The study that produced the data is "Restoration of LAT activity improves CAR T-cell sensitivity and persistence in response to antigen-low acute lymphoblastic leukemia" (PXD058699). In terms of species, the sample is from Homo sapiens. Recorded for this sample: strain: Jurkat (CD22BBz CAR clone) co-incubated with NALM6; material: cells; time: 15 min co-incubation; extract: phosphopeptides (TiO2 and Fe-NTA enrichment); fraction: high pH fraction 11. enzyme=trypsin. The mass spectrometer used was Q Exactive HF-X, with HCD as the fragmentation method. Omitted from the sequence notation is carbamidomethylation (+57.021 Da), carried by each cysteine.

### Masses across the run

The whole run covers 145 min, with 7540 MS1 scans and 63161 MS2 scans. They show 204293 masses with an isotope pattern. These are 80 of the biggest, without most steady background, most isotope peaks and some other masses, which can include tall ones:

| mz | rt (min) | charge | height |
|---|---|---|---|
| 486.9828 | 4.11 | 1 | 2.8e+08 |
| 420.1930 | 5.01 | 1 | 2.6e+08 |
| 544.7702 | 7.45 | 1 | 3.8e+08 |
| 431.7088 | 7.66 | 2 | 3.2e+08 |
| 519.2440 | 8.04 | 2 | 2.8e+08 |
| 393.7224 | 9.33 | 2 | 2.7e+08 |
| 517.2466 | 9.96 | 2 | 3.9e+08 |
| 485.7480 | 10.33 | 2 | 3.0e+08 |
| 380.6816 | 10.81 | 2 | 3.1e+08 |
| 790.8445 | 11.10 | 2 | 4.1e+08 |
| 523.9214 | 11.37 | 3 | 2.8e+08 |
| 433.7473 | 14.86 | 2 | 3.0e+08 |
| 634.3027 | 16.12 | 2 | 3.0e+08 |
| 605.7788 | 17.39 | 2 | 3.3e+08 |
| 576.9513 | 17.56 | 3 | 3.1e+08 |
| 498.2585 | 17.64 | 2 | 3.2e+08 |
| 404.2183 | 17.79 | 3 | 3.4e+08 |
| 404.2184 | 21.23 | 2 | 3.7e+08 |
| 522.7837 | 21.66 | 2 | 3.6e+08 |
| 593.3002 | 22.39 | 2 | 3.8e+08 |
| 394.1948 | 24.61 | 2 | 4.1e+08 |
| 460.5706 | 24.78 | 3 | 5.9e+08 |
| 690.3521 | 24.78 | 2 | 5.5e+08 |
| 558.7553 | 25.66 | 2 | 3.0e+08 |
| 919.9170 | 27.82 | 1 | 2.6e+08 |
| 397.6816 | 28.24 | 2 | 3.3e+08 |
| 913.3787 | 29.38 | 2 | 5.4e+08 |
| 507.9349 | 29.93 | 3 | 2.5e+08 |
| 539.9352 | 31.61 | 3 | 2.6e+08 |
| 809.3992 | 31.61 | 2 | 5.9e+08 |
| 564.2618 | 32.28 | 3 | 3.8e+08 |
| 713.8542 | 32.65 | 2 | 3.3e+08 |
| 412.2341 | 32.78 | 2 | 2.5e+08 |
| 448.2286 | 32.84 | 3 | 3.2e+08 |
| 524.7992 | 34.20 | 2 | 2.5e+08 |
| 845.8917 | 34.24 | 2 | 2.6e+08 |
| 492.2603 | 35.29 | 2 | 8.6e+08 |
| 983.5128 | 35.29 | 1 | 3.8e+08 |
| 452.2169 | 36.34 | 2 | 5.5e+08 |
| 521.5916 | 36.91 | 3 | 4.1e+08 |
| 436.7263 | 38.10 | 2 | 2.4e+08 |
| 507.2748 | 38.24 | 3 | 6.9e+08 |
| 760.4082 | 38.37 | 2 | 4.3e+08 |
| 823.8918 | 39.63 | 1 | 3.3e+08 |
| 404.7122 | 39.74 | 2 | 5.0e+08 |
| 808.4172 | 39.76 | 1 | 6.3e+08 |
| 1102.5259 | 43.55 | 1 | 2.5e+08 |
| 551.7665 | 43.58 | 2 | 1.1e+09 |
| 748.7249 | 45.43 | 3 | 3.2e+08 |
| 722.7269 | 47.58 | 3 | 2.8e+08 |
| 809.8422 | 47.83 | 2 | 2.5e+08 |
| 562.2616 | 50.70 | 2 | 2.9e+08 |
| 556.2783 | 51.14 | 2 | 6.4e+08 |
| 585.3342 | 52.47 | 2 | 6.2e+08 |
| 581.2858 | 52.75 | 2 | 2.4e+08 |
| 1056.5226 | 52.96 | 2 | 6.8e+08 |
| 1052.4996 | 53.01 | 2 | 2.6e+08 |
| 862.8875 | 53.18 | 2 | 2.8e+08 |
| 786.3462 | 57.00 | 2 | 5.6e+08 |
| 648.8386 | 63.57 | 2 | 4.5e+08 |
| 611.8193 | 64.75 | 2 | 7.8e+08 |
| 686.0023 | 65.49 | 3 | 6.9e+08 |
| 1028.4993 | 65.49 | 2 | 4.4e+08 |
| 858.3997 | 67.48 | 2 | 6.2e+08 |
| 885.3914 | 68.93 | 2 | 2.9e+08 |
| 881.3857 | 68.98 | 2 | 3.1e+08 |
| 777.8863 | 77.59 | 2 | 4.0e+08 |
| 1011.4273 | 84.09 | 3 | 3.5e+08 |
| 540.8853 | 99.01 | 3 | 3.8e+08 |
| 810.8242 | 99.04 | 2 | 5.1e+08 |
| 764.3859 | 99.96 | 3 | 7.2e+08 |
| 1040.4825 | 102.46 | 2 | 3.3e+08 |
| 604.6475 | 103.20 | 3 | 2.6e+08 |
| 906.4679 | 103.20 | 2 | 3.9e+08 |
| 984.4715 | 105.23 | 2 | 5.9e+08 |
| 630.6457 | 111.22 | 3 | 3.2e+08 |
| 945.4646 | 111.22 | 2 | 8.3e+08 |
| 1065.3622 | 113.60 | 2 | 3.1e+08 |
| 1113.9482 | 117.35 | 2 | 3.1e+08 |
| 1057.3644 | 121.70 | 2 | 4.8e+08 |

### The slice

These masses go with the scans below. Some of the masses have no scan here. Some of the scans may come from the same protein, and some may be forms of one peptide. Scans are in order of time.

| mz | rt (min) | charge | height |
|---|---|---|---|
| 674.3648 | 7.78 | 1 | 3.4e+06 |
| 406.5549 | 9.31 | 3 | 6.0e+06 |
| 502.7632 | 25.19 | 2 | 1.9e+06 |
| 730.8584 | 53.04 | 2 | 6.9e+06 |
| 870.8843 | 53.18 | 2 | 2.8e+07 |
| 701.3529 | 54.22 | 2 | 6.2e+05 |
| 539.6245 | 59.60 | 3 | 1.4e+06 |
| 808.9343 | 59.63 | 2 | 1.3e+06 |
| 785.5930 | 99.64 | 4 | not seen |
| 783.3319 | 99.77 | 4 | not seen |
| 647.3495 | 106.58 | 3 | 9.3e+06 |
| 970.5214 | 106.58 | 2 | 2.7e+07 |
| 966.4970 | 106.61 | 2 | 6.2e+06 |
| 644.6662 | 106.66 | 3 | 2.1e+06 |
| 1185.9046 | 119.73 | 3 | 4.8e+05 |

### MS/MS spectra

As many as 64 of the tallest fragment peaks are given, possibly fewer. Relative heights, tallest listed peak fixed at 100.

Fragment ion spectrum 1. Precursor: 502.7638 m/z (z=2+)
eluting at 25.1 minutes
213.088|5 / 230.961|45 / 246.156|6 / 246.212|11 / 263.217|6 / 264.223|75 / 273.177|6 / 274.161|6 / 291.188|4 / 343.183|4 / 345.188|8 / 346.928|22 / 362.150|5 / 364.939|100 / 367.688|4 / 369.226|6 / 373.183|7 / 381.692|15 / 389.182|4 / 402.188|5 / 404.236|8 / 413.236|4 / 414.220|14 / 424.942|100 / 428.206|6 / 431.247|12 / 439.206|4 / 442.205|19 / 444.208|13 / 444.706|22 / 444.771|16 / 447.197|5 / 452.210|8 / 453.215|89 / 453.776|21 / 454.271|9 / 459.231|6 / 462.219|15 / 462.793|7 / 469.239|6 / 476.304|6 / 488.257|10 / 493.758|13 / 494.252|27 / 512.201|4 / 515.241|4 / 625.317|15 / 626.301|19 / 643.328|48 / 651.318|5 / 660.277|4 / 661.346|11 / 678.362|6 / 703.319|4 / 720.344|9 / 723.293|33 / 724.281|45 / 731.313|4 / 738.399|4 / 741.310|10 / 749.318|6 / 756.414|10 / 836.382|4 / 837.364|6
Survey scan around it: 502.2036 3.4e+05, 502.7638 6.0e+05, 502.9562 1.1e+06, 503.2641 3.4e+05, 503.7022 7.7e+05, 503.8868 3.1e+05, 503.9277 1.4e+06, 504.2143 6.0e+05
Assignments: y2+ at 264.223; y4+ at 476.304; b2+ at 291.188; b6+ at 741.310; y2-H2O+ at 246.212; b2-H2O+ at 273.177; b2-NH3+ at 274.161; b4-H3PO4+ at 431.247; b4-NH3+ at 512.201; b6-H3PO4+ at 643.328; b6-H2O+ at 723.293; b6-NH3+ at 724.281; b6-H2O++ at 362.150; b7-H3PO4+ at 756.414; b7-H2O+ at 836.382; b7-NH3+ at 837.364; p-H3PO4++ at 453.776; p-H2O++ at 493.758; p-NH3++ at 494.252
ID: QR[Label:13C(6)]S[Phospho]APDLK[Label:2H(4)], very high
Protein: Kinesin-like protein KIF1C (KIF1C, O43896)

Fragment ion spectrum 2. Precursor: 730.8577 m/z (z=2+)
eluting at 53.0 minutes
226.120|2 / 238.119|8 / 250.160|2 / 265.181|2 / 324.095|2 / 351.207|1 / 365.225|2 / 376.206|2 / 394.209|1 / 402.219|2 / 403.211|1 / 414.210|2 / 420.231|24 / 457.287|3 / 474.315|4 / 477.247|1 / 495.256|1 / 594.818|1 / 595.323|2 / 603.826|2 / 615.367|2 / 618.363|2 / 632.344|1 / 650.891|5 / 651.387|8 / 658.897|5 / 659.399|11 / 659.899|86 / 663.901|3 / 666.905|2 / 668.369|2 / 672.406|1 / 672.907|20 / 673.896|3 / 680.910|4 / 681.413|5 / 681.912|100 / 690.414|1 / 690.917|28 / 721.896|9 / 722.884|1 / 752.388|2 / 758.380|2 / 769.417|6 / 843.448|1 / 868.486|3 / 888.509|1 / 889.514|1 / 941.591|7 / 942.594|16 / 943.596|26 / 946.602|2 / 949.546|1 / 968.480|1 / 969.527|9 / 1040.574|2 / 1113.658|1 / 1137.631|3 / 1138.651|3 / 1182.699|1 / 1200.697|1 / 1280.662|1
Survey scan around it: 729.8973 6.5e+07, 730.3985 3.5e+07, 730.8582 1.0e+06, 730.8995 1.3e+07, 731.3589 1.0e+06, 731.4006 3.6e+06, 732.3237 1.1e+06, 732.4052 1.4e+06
Assignments: y2+ at 265.181; y5+ at 668.369; y6+ at 769.417; y7+ at 868.486; y8+ at 969.527; y9+ at 1040.574; y10+ at 1137.631; b3+ at 324.095; y6-NH3+ at 752.388; y11-H3PO4++ at 603.826; y12-H3PO4++ at 632.344; b3-H3PO4+ at 226.120; b5-H3PO4+ at 394.209; b6-H3PO4+ at 495.256
ID: VGS[Phospho]PATVTFQQNK[Label:2H(4)], high
Protein: Nucleosome-remodeling factor subunit BPTF (BPTF, Q12830)

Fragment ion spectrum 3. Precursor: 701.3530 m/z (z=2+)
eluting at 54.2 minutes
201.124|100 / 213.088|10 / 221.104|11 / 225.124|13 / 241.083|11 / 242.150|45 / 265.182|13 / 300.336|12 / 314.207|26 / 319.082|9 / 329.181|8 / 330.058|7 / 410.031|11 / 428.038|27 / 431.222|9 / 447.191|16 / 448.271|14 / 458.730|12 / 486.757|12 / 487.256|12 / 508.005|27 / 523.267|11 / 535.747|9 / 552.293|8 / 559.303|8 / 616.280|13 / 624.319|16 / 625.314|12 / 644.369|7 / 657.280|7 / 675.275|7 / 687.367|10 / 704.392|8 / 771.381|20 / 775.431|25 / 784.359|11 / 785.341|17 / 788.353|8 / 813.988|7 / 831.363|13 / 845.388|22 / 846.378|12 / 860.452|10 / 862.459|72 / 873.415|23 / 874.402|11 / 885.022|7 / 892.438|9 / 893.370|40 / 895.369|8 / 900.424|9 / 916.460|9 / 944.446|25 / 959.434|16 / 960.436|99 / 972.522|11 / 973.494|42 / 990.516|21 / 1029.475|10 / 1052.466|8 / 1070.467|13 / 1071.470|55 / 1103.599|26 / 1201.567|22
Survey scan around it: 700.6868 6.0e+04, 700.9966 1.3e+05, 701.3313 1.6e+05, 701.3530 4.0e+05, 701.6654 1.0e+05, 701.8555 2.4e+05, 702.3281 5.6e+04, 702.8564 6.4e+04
Assignments: y3+ at 431.222; y8+ at 960.436; y10+ at 1201.567; b2+ at 201.124; b3+ at 314.207; y4-H3PO4+ at 448.271; y5-NH3+ at 657.280; y6-H3PO4+ at 704.392; y6-H2O+ at 784.359; y6-NH3+ at 785.341; y7-H3PO4+ at 775.431; y8-H3PO4+ at 862.459; y9-H3PO4+ at 990.516; y9-NH3+ at 1071.470; y9-H2O++ at 535.747; y10-H3PO4+ at 1103.599; internal-IQ at 242.150; internal-IQS at 329.181
ID: SIIQSAQQDS[Phospho]IK[Label:2H(4)], very high
Protein: Stalled ribosome sensor GCN1 (GCN1, Q92616)

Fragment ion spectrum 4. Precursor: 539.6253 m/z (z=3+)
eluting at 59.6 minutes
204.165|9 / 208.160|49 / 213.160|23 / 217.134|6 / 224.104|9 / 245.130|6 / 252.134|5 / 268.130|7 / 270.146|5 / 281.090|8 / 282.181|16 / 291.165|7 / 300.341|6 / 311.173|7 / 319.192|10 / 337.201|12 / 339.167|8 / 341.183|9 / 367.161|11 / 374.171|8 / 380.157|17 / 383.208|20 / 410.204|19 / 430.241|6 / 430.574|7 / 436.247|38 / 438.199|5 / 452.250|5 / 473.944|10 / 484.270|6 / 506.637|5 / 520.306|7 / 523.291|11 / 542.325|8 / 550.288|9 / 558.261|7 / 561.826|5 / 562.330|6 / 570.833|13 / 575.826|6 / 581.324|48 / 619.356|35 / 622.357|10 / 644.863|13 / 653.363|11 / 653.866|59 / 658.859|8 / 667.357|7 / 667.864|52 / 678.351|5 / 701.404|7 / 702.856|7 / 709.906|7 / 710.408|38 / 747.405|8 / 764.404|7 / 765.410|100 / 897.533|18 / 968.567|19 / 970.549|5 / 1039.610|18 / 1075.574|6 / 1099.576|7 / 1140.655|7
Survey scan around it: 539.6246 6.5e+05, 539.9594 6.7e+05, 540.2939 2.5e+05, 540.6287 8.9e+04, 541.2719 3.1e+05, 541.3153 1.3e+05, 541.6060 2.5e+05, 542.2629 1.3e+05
Assignments: y2+ at 208.160; y3+ at 337.201; y4+ at 484.270; y5+ at 581.324; y5++ at 291.165; y7+ at 765.410; y7++ at 383.208; y8+ at 897.533; y9+ at 968.567; y10+ at 1039.610; y10++ at 520.306; y11+ at 1140.655; y11++ at 570.833; y12++ at 619.356; y13++ at 702.856; b2+ at 213.160; b3+ at 380.157; y3-H2O+ at 319.192; y7-H2O+ at 747.405; y11-H2O++ at 561.826; y13-H3PO4++ at 653.866; y14-H3PO4++ at 710.408; b3-H3PO4+ at 282.181; b7-H3PO4+ at 622.357; internal-AK[Label:2H(4)] at 204.165; internal-PF-CO at 217.134; internal-PF at 245.130; internal-PTA-H2O at 252.134; internal-PTA at 270.146; internal-LS[Phospho] at 281.090; internal-PTAA at 341.183; internal-PFE at 374.171; y11-H2O++ isotope at 562.330
ID: VLS[Phospho]PTAAK[Label:2H(4)]PSPFEGK[Label:2H(4)], very high
Protein: Serine/threonine-protein phosphatase 1 regulatory subunit 10 (PPP1R10, Q96QC0)

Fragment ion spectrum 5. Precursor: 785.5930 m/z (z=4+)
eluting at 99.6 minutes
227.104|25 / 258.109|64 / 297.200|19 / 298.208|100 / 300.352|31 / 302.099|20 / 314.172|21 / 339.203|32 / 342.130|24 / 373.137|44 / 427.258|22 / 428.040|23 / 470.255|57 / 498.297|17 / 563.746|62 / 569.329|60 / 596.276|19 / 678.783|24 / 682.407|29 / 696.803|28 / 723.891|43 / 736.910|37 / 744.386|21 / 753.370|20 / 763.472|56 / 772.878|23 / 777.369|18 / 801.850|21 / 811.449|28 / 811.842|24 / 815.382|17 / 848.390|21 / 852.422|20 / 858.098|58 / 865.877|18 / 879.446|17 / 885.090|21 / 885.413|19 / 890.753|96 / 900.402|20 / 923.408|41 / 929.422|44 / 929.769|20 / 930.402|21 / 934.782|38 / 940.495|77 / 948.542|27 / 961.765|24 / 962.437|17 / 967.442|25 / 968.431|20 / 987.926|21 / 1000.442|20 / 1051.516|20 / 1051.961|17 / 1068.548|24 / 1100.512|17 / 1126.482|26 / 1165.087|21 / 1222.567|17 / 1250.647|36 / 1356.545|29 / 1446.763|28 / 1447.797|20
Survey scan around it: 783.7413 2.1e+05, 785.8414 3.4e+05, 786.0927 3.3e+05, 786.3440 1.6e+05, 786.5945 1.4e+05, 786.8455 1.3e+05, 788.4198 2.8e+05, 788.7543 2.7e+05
Assignments: y2+ at 298.208; y4+ at 470.255; y5+ at 569.329; y6+ at 682.407; y7+ at 811.449; y8+ at 940.495; y9+ at 1068.548; y13++ at 772.878; b3+ at 258.109; b4+ at 373.137; y9-NH3+ at 1051.516; y11-H3PO4+ at 1250.647; y13-H3PO4+ at 1446.763; y13-H3PO4++ at 723.891; y15-NH3++ at 923.408; internal-ADD at 302.099; internal-DPE at 342.130
ID: AADDPENGER[Label:13C(6)]ESHT[Phospho]PVS[Phospho]IQEEIVGDFK[Label:2H(4)], low; alternatively AADDPENGER[Label:13C(6)]ES[Phospho]HTPVS[Phospho]IQEEIVGDFK[Label:2H(4)], very low
These differ only in where the modification sits.
Protein: Nucleosome-remodeling factor subunit BPTF (BPTF, Q12830)

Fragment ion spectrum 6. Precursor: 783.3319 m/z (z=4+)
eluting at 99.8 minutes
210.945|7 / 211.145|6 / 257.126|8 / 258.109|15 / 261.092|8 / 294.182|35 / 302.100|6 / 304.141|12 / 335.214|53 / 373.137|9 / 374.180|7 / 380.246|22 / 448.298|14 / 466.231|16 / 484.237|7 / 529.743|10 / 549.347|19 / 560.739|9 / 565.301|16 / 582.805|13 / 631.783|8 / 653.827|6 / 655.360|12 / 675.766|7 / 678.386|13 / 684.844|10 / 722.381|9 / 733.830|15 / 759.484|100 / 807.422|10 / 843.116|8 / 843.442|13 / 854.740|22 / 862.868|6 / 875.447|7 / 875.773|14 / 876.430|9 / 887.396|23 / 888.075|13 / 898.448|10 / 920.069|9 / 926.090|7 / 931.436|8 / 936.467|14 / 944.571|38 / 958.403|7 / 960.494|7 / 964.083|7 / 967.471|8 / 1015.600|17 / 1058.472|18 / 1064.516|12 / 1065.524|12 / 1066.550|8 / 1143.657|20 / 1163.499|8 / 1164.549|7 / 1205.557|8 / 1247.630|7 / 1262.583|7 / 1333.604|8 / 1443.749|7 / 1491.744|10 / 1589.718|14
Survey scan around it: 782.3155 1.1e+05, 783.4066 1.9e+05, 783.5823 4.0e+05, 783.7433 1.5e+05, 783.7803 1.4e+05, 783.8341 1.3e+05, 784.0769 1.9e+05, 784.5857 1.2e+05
Assignments: y2+ at 294.182; y4+ at 466.231; y5+ at 565.301; y6+ at 678.386; y7+ at 807.422; y8+ at 936.467; y9+ at 1064.516; y23+++ at 920.069; y24+++ at 958.403; b3+ at 258.109; b4+ at 373.137; y11-NH3+ at 1247.630; y13-NH3+ at 1443.749; y13-NH3++ at 722.381; b15-NH3++ at 875.773; internal-ADD at 302.100; y9+ isotope at 1065.524
ID: AADDPEN[Deamidated]GERES[Phospho]HT[Phospho]PVSIQEEIVGDFK, moderate; alternatively AADDPENGERES[Phospho]HT[Phospho]PVSIQ[Deamidated]EEIVGDFK, very low
Protein: Nucleosome-remodeling factor subunit BPTF (BPTF, Q12830)

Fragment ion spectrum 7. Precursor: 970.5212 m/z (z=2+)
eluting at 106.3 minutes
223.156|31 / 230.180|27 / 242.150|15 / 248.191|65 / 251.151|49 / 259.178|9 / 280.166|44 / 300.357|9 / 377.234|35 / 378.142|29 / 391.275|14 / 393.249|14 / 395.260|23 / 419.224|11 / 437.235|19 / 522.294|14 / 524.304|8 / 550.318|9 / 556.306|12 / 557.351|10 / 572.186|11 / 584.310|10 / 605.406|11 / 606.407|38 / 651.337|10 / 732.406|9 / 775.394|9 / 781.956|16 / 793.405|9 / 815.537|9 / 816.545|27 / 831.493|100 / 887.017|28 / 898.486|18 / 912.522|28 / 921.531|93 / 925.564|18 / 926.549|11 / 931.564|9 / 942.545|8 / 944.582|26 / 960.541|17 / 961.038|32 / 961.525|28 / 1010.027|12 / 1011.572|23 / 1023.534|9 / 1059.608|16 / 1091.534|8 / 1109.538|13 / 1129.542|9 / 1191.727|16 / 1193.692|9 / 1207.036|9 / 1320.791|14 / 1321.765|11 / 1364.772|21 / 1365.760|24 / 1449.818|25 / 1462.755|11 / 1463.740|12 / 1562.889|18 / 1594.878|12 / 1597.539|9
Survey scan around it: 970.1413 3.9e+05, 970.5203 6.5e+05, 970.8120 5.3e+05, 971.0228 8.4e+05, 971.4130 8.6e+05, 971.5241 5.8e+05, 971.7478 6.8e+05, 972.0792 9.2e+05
Assignments: y2+ at 248.191; y3+ at 395.260; y4+ at 524.304; y7+ at 831.493; y8+ at 944.582; y9+ at 1059.608; y10+ at 1191.727; y11+ at 1320.791; y12+ at 1449.818; y13+ at 1562.889; y13++ at 781.956; y15++ at 887.017; b3+ at 378.142; b9+ at 1109.538; y2-H2O+ at 230.180; y8-H2O+ at 926.549; b3-H3PO4+ at 280.166; b4-H3PO4+ at 393.249; b5-H3PO4+ at 522.294; b6-H3PO4+ at 651.337; b8-H3PO4+ at 898.486; b9-H3PO4+ at 1011.572; b9-H2O+ at 1091.534; b14-H3PO4+ at 1594.878; p-H3PO4++ at 921.531; p-H2O++ at 961.525; internal-PPLEF at 584.310
ID: S[Phospho]PILEEK[Label:2H(4)]DIPPLEFPK[Label:2H(4)], very high
Protein: Nucleosome-remodeling factor subunit BPTF (BPTF, Q12830)

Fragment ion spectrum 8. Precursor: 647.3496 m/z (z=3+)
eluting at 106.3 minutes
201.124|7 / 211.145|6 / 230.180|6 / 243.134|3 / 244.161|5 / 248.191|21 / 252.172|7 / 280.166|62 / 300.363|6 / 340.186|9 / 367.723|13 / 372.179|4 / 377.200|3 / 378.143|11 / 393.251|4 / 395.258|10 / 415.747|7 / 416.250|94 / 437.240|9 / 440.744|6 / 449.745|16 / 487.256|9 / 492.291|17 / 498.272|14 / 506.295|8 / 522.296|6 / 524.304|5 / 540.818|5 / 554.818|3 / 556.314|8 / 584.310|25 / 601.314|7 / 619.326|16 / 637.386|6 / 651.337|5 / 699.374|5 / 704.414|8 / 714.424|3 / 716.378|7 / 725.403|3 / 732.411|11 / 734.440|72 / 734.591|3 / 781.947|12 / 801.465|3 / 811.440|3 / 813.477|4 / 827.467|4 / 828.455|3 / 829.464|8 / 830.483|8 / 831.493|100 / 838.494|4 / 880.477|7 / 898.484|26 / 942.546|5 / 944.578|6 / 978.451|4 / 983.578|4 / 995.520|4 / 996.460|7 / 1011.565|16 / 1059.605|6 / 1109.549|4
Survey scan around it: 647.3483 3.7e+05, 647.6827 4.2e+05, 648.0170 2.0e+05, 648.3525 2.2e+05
The same neutral mass as scan 7, in a different charge state and at about the same time. Recurring here: that scan's b9+, y2+, y3+, y4+, y7+, y8+, y9+ and y13++.
Assignments: y2+ at 248.191; y3+ at 395.258; y4+ at 524.304; y5+ at 637.386; y6+ at 734.440; y6++ at 367.723; y7+ at 831.493; y7++ at 416.250; y8+ at 944.578; y9+ at 1059.605; y12++ at 725.403; y13++ at 781.947; y14++ at 838.494; b3+ at 378.143; b8+ at 996.460; b9+ at 1109.549; y2-H2O+ at 230.180; y4-H2O+ at 506.295; y7-H2O+ at 813.477; b3-H3PO4+ at 280.166; b4-H3PO4+ at 393.251; b5-H3PO4+ at 522.296; b6-H3PO4+ at 651.337; b8-H3PO4+ at 898.484; b8-H2O+ at 978.451; b8-H3PO4++ at 449.745; b9-H3PO4+ at 1011.565; b10-H3PO4++ at 554.818; internal-PI at 211.145; internal-LE at 243.134; internal-PLE at 340.186; internal-LEE at 372.179; internal-EK[Label:2H(4)]D at 377.200; internal-PPLE at 437.240; internal-PLEF at 487.256; internal-PPLEF at 584.310
ID: S[Phospho]PILEEK[Label:2H(4)]DIPPLEFPK[Label:2H(4)], very high
Protein: Nucleosome-remodeling factor subunit BPTF (BPTF, Q12830)

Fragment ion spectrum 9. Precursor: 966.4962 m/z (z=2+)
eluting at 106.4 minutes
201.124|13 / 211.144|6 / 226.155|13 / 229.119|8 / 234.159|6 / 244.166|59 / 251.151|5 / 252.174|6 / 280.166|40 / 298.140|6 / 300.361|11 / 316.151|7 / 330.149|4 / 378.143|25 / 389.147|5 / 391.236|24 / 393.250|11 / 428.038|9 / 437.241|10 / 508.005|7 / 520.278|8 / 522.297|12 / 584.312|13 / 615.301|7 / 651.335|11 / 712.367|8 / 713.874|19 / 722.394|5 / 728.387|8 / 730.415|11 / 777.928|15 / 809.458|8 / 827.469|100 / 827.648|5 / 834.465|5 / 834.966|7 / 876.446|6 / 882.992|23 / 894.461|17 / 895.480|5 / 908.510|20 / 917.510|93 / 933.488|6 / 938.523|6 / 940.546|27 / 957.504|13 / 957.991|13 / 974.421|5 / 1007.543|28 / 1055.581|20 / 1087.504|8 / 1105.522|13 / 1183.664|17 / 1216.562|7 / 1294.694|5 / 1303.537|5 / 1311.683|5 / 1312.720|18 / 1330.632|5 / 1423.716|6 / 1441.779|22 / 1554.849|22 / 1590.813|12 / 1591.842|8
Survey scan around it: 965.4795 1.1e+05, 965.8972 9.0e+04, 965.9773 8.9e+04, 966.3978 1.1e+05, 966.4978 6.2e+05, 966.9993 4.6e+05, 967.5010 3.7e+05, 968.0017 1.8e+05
Relative to scan 8, this peptide measures about 8.05 Da lighter. Shared peaks include that scan's b3+. Moved by the same mass, divided by the ion's charge: that scan's y13++ to 777.928, y14++ to 834.465.
Assignments: y2+ at 244.166; y3+ at 391.236; y4+ at 520.278; y6+ at 730.415; y7+ at 827.469; y8+ at 940.546; y9+ at 1055.581; y10+ at 1183.664; y11+ at 1312.720; y13+ at 1554.849; y13++ at 777.928; y14++ at 834.465; y15++ at 882.992; b3+ at 378.143; b9+ at 1105.522; y2-H2O+ at 226.155; y7-H2O+ at 809.458; y11-H2O+ at 1294.694; b3-H3PO4+ at 280.166; b4-H3PO4+ at 393.250; b5-H3PO4+ at 522.297; b6-H3PO4+ at 651.335; b8-H3PO4+ at 894.461; b8-H2O+ at 974.421; b9-H3PO4+ at 1007.543; b9-H2O+ at 1087.504; b13-H3PO4++ at 722.394; p-H3PO4++ at 917.510; p-NH3++ at 957.991; internal-DI-CO at 201.124; internal-PI at 211.144; internal-DI at 229.119; internal-PPLE at 437.241; internal-PPLEF at 584.312; y14++ isotope at 834.966
ID: S[Phospho]PILEEKDIPPLEFPK, very high
Protein: Nucleosome-remodeling factor subunit BPTF (BPTF, Q12830)

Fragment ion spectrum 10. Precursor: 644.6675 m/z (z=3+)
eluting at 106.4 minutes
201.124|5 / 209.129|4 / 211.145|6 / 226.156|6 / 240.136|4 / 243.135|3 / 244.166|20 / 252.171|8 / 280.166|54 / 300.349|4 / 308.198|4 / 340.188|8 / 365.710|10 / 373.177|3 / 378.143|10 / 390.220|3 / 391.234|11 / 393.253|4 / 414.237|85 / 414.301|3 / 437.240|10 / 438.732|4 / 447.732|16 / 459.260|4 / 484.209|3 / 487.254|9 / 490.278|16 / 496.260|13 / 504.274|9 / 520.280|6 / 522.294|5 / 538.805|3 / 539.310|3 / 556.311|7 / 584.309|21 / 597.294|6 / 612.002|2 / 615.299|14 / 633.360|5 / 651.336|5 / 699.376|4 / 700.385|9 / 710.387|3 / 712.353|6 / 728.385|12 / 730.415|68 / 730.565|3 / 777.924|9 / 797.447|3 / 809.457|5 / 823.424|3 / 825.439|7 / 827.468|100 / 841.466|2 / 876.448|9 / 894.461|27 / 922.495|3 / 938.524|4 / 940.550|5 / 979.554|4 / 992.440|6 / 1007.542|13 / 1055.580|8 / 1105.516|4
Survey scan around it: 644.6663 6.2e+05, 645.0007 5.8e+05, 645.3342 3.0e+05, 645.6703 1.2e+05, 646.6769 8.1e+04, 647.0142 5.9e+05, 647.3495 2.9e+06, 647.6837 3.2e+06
The same neutral mass as scan 9, at another charge and at about the same time. Recurring here: scan 9's y2+, y3+, y4+, y6+, y7+, y8+, y9+ and y13++.
Assignments: y2+ at 244.166; y3+ at 391.234; y4+ at 520.280; y5+ at 633.360; y6+ at 730.415; y6++ at 365.710; y7+ at 827.468; y7++ at 414.237; y8+ at 940.550; y9+ at 1055.580; y13++ at 777.924; b3+ at 378.143; b8+ at 992.440; b9+ at 1105.516; y2-H2O+ at 226.156; y7-H2O+ at 809.457; b3-H3PO4+ at 280.166; b4-H3PO4+ at 393.253; b5-H3PO4+ at 522.294; b6-H3PO4+ at 651.336; b7-H3PO4++ at 390.220; b8-H3PO4+ at 894.461; b8-H3PO4++ at 447.732; b9-H3PO4+ at 1007.542; b9-H3PO4++ at 504.274; p-H3PO4+++ at 612.002; internal-PI at 211.145; internal-LE at 243.135; internal-IPP at 308.198; internal-PLE at 340.188; internal-PPLE at 437.240; internal-PLEF at 487.254; internal-PPLEF at 584.309
ID: S[Phospho]PILEEKDIPPLEFPK, very high
Protein: Nucleosome-remodeling factor subunit BPTF (BPTF, Q12830)

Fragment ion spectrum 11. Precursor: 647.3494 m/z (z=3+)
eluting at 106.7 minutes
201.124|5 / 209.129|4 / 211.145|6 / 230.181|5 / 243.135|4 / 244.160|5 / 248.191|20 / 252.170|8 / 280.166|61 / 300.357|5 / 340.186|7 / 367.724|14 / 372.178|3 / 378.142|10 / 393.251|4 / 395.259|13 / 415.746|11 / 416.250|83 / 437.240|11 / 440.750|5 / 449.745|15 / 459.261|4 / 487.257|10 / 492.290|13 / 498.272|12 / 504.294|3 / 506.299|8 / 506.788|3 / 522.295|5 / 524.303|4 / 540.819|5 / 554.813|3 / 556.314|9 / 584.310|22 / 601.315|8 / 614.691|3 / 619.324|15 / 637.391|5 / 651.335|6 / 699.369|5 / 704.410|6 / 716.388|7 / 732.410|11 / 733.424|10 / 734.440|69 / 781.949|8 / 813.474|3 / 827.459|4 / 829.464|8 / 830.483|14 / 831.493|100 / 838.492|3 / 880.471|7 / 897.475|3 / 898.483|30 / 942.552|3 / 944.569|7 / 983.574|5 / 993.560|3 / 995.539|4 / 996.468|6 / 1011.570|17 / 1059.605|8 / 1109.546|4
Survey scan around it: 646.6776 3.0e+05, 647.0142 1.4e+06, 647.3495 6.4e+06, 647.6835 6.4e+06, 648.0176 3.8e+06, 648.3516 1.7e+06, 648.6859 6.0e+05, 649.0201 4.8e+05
Same precursor as scan 8 and at about the same time. Shared peaks include that scan's y6+, y6++, y7+, y7++, y8+, y9+, y13++ and y14++.
Assignments: y2+ at 248.191; y3+ at 395.259; y4+ at 524.303; y5+ at 637.391; y6+ at 734.440; y6++ at 367.724; y7+ at 831.493; y7++ at 416.250; y8+ at 944.569; y9+ at 1059.605; y13++ at 781.949; y14++ at 838.492; b3+ at 378.142; b8+ at 996.468; b9+ at 1109.546; y2-H2O+ at 230.181; b3-H3PO4+ at 280.166; b4-H3PO4+ at 393.251; b5-H3PO4+ at 522.295; b6-H3PO4+ at 651.335; b8-H3PO4+ at 898.483; b8-H3PO4++ at 449.745; b9-H3PO4+ at 1011.570; b10-H3PO4++ at 554.813; p-H3PO4+++ at 614.691; internal-PI at 211.145; internal-LE at 243.135; internal-PLE at 340.186; internal-LEE at 372.178; internal-PPLE at 437.240; internal-PLEF at 487.257; internal-LEEK[Label:2H(4)] at 504.294; internal-PPLEF at 584.310
ID: S[Phospho]PILEEK[Label:2H(4)]DIPPLEFPK[Label:2H(4)], very high
Protein: Nucleosome-remodeling factor subunit BPTF (BPTF, Q12830)

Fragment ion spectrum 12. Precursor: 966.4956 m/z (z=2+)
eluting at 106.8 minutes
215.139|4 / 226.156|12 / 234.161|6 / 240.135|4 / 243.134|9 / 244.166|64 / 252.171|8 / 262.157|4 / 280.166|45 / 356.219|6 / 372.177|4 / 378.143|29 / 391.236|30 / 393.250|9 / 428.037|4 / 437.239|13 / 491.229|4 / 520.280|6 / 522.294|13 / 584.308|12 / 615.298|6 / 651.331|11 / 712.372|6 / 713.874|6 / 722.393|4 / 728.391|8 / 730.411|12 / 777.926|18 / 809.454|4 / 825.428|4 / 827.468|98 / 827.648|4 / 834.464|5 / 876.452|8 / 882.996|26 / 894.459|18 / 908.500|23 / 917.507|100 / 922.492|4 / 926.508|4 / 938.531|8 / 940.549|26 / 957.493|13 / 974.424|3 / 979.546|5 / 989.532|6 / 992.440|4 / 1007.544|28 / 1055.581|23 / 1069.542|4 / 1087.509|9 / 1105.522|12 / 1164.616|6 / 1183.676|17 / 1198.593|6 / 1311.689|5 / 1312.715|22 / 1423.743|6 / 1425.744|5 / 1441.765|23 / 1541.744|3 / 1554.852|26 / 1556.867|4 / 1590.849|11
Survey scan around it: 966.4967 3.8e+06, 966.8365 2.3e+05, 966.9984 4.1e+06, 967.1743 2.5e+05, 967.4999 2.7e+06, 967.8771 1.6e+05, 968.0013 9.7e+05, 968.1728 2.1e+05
Same precursor as scan 9 and at about the same time. Shared peaks include scan 9's y8+, y9+, y10+, y11+, y13+, y13++, y14++ and y15++.
Assignments: y2+ at 244.166; y3+ at 391.236; y4+ at 520.280; y6+ at 730.411; y7+ at 827.468; y8+ at 940.549; y9+ at 1055.581; y10+ at 1183.676; y11+ at 1312.715; y12+ at 1441.765; y13+ at 1554.852; y13++ at 777.926; y14++ at 834.464; y15++ at 882.996; b3+ at 378.143; b4+ at 491.229; b8+ at 992.440; b9+ at 1105.522; b13+ at 1541.744; y2-H2O+ at 226.156; y7-H2O+ at 809.454; y12-H2O+ at 1423.743; y12-H2O++ at 712.372; b3-H3PO4+ at 280.166; b4-H3PO4+ at 393.250; b5-H3PO4+ at 522.294; b6-H3PO4+ at 651.331; b8-H3PO4+ at 894.459; b8-H2O+ at 974.424; b9-H3PO4+ at 1007.544; b9-H2O+ at 1087.509; b13-H3PO4++ at 722.393; b14-H3PO4+ at 1590.849; p-H3PO4++ at 917.507; p-H2O++ at 957.493; internal-LE-CO at 215.139; internal-LE at 243.134; internal-ILE at 356.219; internal-LEE at 372.177; internal-PPLE at 437.239; internal-PPLEF at 584.308
ID: S[Phospho]PILEEKDIPPLEFPK, very high
Protein: Nucleosome-remodeling factor subunit BPTF (BPTF, Q12830)

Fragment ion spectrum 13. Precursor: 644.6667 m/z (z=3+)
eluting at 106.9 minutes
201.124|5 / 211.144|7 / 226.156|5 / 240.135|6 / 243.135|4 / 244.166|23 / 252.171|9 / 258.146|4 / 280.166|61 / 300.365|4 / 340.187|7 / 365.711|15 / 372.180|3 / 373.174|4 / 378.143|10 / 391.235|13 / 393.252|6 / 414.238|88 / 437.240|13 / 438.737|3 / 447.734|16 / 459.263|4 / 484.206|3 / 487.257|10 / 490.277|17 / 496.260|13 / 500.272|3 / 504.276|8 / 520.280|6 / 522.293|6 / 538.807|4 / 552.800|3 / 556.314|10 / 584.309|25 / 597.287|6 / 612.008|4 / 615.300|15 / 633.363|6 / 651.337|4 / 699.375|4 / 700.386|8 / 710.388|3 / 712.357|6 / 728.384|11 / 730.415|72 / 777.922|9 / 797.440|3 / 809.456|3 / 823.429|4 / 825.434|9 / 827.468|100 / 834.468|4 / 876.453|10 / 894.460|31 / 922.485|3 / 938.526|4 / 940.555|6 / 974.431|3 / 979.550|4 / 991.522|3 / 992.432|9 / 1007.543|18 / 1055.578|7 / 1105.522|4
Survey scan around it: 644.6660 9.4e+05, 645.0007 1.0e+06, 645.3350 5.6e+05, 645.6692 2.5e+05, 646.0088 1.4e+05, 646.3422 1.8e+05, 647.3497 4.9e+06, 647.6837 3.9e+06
Same neutral mass as scan 9, at another charge and at about the same time. Shared peaks include that scan's y3+, y4+, y6+, y7+, y8+, y9+, y13++ and y14++.
Assignments: y2+ at 244.166; y3+ at 391.235; y4+ at 520.280; y5+ at 633.363; y6+ at 730.415; y6++ at 365.711; y7+ at 827.468; y7++ at 414.238; y8+ at 940.555; y9+ at 1055.578; y13++ at 777.922; y14++ at 834.468; b3+ at 378.143; b8+ at 992.432; b9+ at 1105.522; y2-H2O+ at 226.156; y7-H2O+ at 809.456; b3-H3PO4+ at 280.166; b4-H3PO4+ at 393.252; b5-H3PO4+ at 522.293; b6-H3PO4+ at 651.337; b8-H3PO4+ at 894.460; b8-H2O+ at 974.431; b8-H3PO4++ at 447.734; b9-H3PO4+ at 1007.543; b9-H3PO4++ at 504.276; b10-H3PO4++ at 552.800; p-H3PO4+++ at 612.008; internal-PI at 211.144; internal-EK-H2O at 240.135; internal-LE at 243.135; internal-EK at 258.146; internal-PLE at 340.187; internal-LEE at 372.180; internal-EKD at 373.174; internal-PPLE at 437.240; internal-PLEF at 487.257; internal-LEEK at 500.272; internal-PPLEF at 584.309
ID: S[Phospho]PILEEKDIPPLEFPK, very high
Protein: Nucleosome-remodeling factor subunit BPTF (BPTF, Q12830)

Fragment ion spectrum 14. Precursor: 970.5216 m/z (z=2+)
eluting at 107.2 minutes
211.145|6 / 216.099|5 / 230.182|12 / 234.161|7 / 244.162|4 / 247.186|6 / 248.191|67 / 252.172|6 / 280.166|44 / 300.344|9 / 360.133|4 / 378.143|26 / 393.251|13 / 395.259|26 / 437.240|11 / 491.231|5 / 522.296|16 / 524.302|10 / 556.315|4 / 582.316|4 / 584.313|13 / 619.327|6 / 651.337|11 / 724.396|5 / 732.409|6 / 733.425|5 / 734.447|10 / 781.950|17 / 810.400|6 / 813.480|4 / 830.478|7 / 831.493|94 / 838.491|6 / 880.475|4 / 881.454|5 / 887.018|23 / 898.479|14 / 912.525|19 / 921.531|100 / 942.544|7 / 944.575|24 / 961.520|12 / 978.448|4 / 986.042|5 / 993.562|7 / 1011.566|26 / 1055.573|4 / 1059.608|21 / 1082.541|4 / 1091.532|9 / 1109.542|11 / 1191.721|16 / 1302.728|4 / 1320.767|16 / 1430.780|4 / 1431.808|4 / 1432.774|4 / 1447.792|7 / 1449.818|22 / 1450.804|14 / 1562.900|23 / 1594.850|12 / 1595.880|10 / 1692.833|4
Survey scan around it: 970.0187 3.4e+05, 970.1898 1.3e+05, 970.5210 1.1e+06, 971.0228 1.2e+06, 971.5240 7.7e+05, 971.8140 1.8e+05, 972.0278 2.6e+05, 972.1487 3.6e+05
The same precursor as scan 7. Recurring here: scan 7's y8+, y9+, y10+, y11+, y12+, y13+, y13++ and y15++.
Assignments: y2+ at 248.191; y3+ at 395.259; y4+ at 524.302; y6+ at 734.447; y7+ at 831.493; y8+ at 944.575; y9+ at 1059.608; y10+ at 1191.721; y11+ at 1320.767; y12+ at 1449.818; y13+ at 1562.900; y13++ at 781.950; y14++ at 838.491; y15++ at 887.018; b3+ at 378.143; b4+ at 491.231; b9+ at 1109.542; b14+ at 1692.833; y2-H2O+ at 230.182; y7-H2O+ at 813.480; y12-H2O+ at 1431.808; y12-NH3+ at 1432.774; b3-H3PO4+ at 280.166; b3-H2O+ at 360.133; b4-H3PO4+ at 393.251; b5-H3PO4+ at 522.296; b6-H3PO4+ at 651.337; b8-H3PO4+ at 898.479; b8-H2O+ at 978.448; b9-H3PO4+ at 1011.566; b9-H2O+ at 1091.532; b13-H3PO4+ at 1447.792; b13-H3PO4++ at 724.396; b14-H3PO4+ at 1594.850; p-H3PO4++ at 921.531; p-H2O++ at 961.520; internal-PI at 211.145; internal-PPLE at 437.240; internal-PILEE at 582.316
ID: S[Phospho]PILEEK[Label:2H(4)]DIPPLEFPK[Label:2H(4)], very high
Protein: Nucleosome-remodeling factor subunit BPTF (BPTF, Q12830)

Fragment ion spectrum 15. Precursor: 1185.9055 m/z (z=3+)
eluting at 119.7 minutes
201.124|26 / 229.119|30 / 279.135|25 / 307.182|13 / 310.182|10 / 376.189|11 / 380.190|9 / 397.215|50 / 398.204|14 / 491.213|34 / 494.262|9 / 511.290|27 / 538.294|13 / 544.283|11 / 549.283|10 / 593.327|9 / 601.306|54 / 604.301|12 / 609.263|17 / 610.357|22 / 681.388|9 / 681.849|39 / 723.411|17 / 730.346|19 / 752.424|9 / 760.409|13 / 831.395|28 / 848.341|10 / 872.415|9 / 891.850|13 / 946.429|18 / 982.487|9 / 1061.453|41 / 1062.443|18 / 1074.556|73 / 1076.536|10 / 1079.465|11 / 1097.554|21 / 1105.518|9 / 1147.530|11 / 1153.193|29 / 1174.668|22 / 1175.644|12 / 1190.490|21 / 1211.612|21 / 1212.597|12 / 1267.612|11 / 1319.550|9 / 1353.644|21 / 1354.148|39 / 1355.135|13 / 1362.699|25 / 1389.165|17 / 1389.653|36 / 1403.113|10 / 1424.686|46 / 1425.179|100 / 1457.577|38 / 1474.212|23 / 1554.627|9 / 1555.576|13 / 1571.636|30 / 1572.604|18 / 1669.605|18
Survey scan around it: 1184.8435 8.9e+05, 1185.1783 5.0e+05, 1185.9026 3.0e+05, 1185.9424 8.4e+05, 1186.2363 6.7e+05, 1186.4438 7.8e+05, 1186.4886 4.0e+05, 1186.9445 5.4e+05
Assignments: y4+ at 538.294; y9+ at 1074.556; y10+ at 1211.612; y21++ at 1267.612; y23++ at 1353.644; y24++ at 1389.165; y25++ at 1424.686; y26++ at 1474.212; b2+ at 201.124; b5+ at 609.263; b4-H3PO4+ at 398.204; b5-H3PO4+ at 511.290; b6-H3PO4+ at 610.357; b7-H3PO4+ at 681.388; b8-H3PO4+ at 752.424; y23++ isotope at 1354.148; y25++ isotope at 1425.179
ID: SLT[Phospho]NLVAAGDDVLEDQEILMHHPPQVDELDR[Label:13C(6)], moderate; alternatively S[Phospho]LTNLVAAGDDVLEDQEILMHHPPQVDELDR[Label:13C(6)], very low
These differ only in where the modification sits.
Protein: BTB/POZ domain-containing protein KCTD20 (KCTD20, Q7Z5Y7)

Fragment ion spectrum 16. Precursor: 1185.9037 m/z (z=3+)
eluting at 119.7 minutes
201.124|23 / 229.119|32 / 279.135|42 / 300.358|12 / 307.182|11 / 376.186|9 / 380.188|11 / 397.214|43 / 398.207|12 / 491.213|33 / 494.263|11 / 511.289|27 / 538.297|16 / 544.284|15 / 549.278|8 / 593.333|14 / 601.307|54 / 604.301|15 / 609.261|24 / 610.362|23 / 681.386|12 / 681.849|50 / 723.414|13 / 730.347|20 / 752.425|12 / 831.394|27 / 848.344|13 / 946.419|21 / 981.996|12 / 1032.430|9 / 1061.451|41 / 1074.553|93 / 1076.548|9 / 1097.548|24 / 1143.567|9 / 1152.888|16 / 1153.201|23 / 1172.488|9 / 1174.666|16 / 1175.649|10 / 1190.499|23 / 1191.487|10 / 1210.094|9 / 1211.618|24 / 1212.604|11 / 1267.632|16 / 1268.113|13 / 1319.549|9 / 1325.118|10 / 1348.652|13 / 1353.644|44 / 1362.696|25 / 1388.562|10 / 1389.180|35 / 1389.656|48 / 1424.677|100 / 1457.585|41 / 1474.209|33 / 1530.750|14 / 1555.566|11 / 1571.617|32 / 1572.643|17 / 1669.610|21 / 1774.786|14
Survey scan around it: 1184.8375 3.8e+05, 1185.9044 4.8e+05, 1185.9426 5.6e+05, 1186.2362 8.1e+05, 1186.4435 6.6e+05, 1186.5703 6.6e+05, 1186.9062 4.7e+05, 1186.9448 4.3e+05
Assignments: y4+ at 538.297; y9+ at 1074.553; y10+ at 1211.618; y11+ at 1348.652; y16++ at 981.996; y20++ at 1210.094; y21++ at 1267.632; y22++ at 1325.118; y23++ at 1353.644; y24++ at 1389.180; y25++ at 1424.677; y26++ at 1474.209; y27++ at 1530.750; b2+ at 201.124; b5+ at 609.261; y2-NH3+ at 279.135; b4-H3PO4+ at 398.207; b5-H3PO4+ at 511.289; b6-H3PO4+ at 610.362; b7-H3PO4+ at 681.386; b8-H3PO4+ at 752.425; internal-LD at 229.119
ID: SLT[Phospho]NLVAAGDDVLEDQEILMHHPPQVDELDR[Label:13C(6)], moderate; alternatively S[Phospho]LTNLVAAGDDVLEDQEILMHHPPQVDELDR[Label:13C(6)], very low
These differ only in where the modification sits.
Protein: BTB/POZ domain-containing protein KCTD20 (KCTD20, Q7Z5Y7)

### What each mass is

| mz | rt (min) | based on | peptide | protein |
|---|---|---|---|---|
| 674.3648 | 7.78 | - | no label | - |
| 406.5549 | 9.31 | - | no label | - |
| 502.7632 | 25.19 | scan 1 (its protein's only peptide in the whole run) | QR[Label:13C(6)]S[Phospho]APDLK[Label:2H(4)] | KIF1C (rests on one peptide) |
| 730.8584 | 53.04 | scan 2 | VGS[Phospho]PATVTFQQNK[Label:2H(4)] | BPTF |
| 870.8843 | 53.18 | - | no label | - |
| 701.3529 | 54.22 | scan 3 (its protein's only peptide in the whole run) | SIIQSAQQDS[Phospho]IK[Label:2H(4)] | GCN1 (rests on one peptide) |
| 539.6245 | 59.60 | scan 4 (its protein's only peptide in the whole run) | VLS[Phospho]PTAAK[Label:2H(4)]PSPFEGK[Label:2H(4)] | PPP1R10 (rests on one peptide) |
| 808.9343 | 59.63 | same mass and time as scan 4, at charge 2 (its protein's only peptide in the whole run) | VLS[Phospho]PTAAK[Label:2H(4)]PSPFEGK[Label:2H(4)] | PPP1R10 (rests on one peptide) |
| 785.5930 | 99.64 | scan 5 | AADDPENGER[Label:13C(6)]ESHT[Phospho]PVS[Phospho]IQEEIVGDFK[Label:2H(4)] (site uncertain) | BPTF |
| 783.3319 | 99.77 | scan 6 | AADDPEN[Deamidated]GERES[Phospho]HT[Phospho]PVSIQEEIVGDFK (uncertain) | BPTF |
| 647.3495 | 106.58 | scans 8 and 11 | S[Phospho]PILEEK[Label:2H(4)]DIPPLEFPK[Label:2H(4)] | BPTF |
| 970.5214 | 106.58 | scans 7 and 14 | S[Phospho]PILEEK[Label:2H(4)]DIPPLEFPK[Label:2H(4)] | BPTF |
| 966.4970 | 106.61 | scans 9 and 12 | S[Phospho]PILEEKDIPPLEFPK | BPTF |
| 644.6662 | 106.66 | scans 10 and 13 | S[Phospho]PILEEKDIPPLEFPK | BPTF |
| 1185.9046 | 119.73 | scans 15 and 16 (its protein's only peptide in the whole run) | SLT[Phospho]NLVAAGDDVLEDQEILMHHPPQVDELDR[Label:13C(6)] (site uncertain) | KCTD20 (rests on one peptide) |

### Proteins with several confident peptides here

- Scans 2, 5, 6, 7, 8, 9, 10, 11, 12, 13 and 14: 3 peptides of Nucleosome-remodeling factor subunit BPTF (BPTF, Q12830). These scans cover residues 216-231, 726-752 and 2096-2108 of its 3046 residues.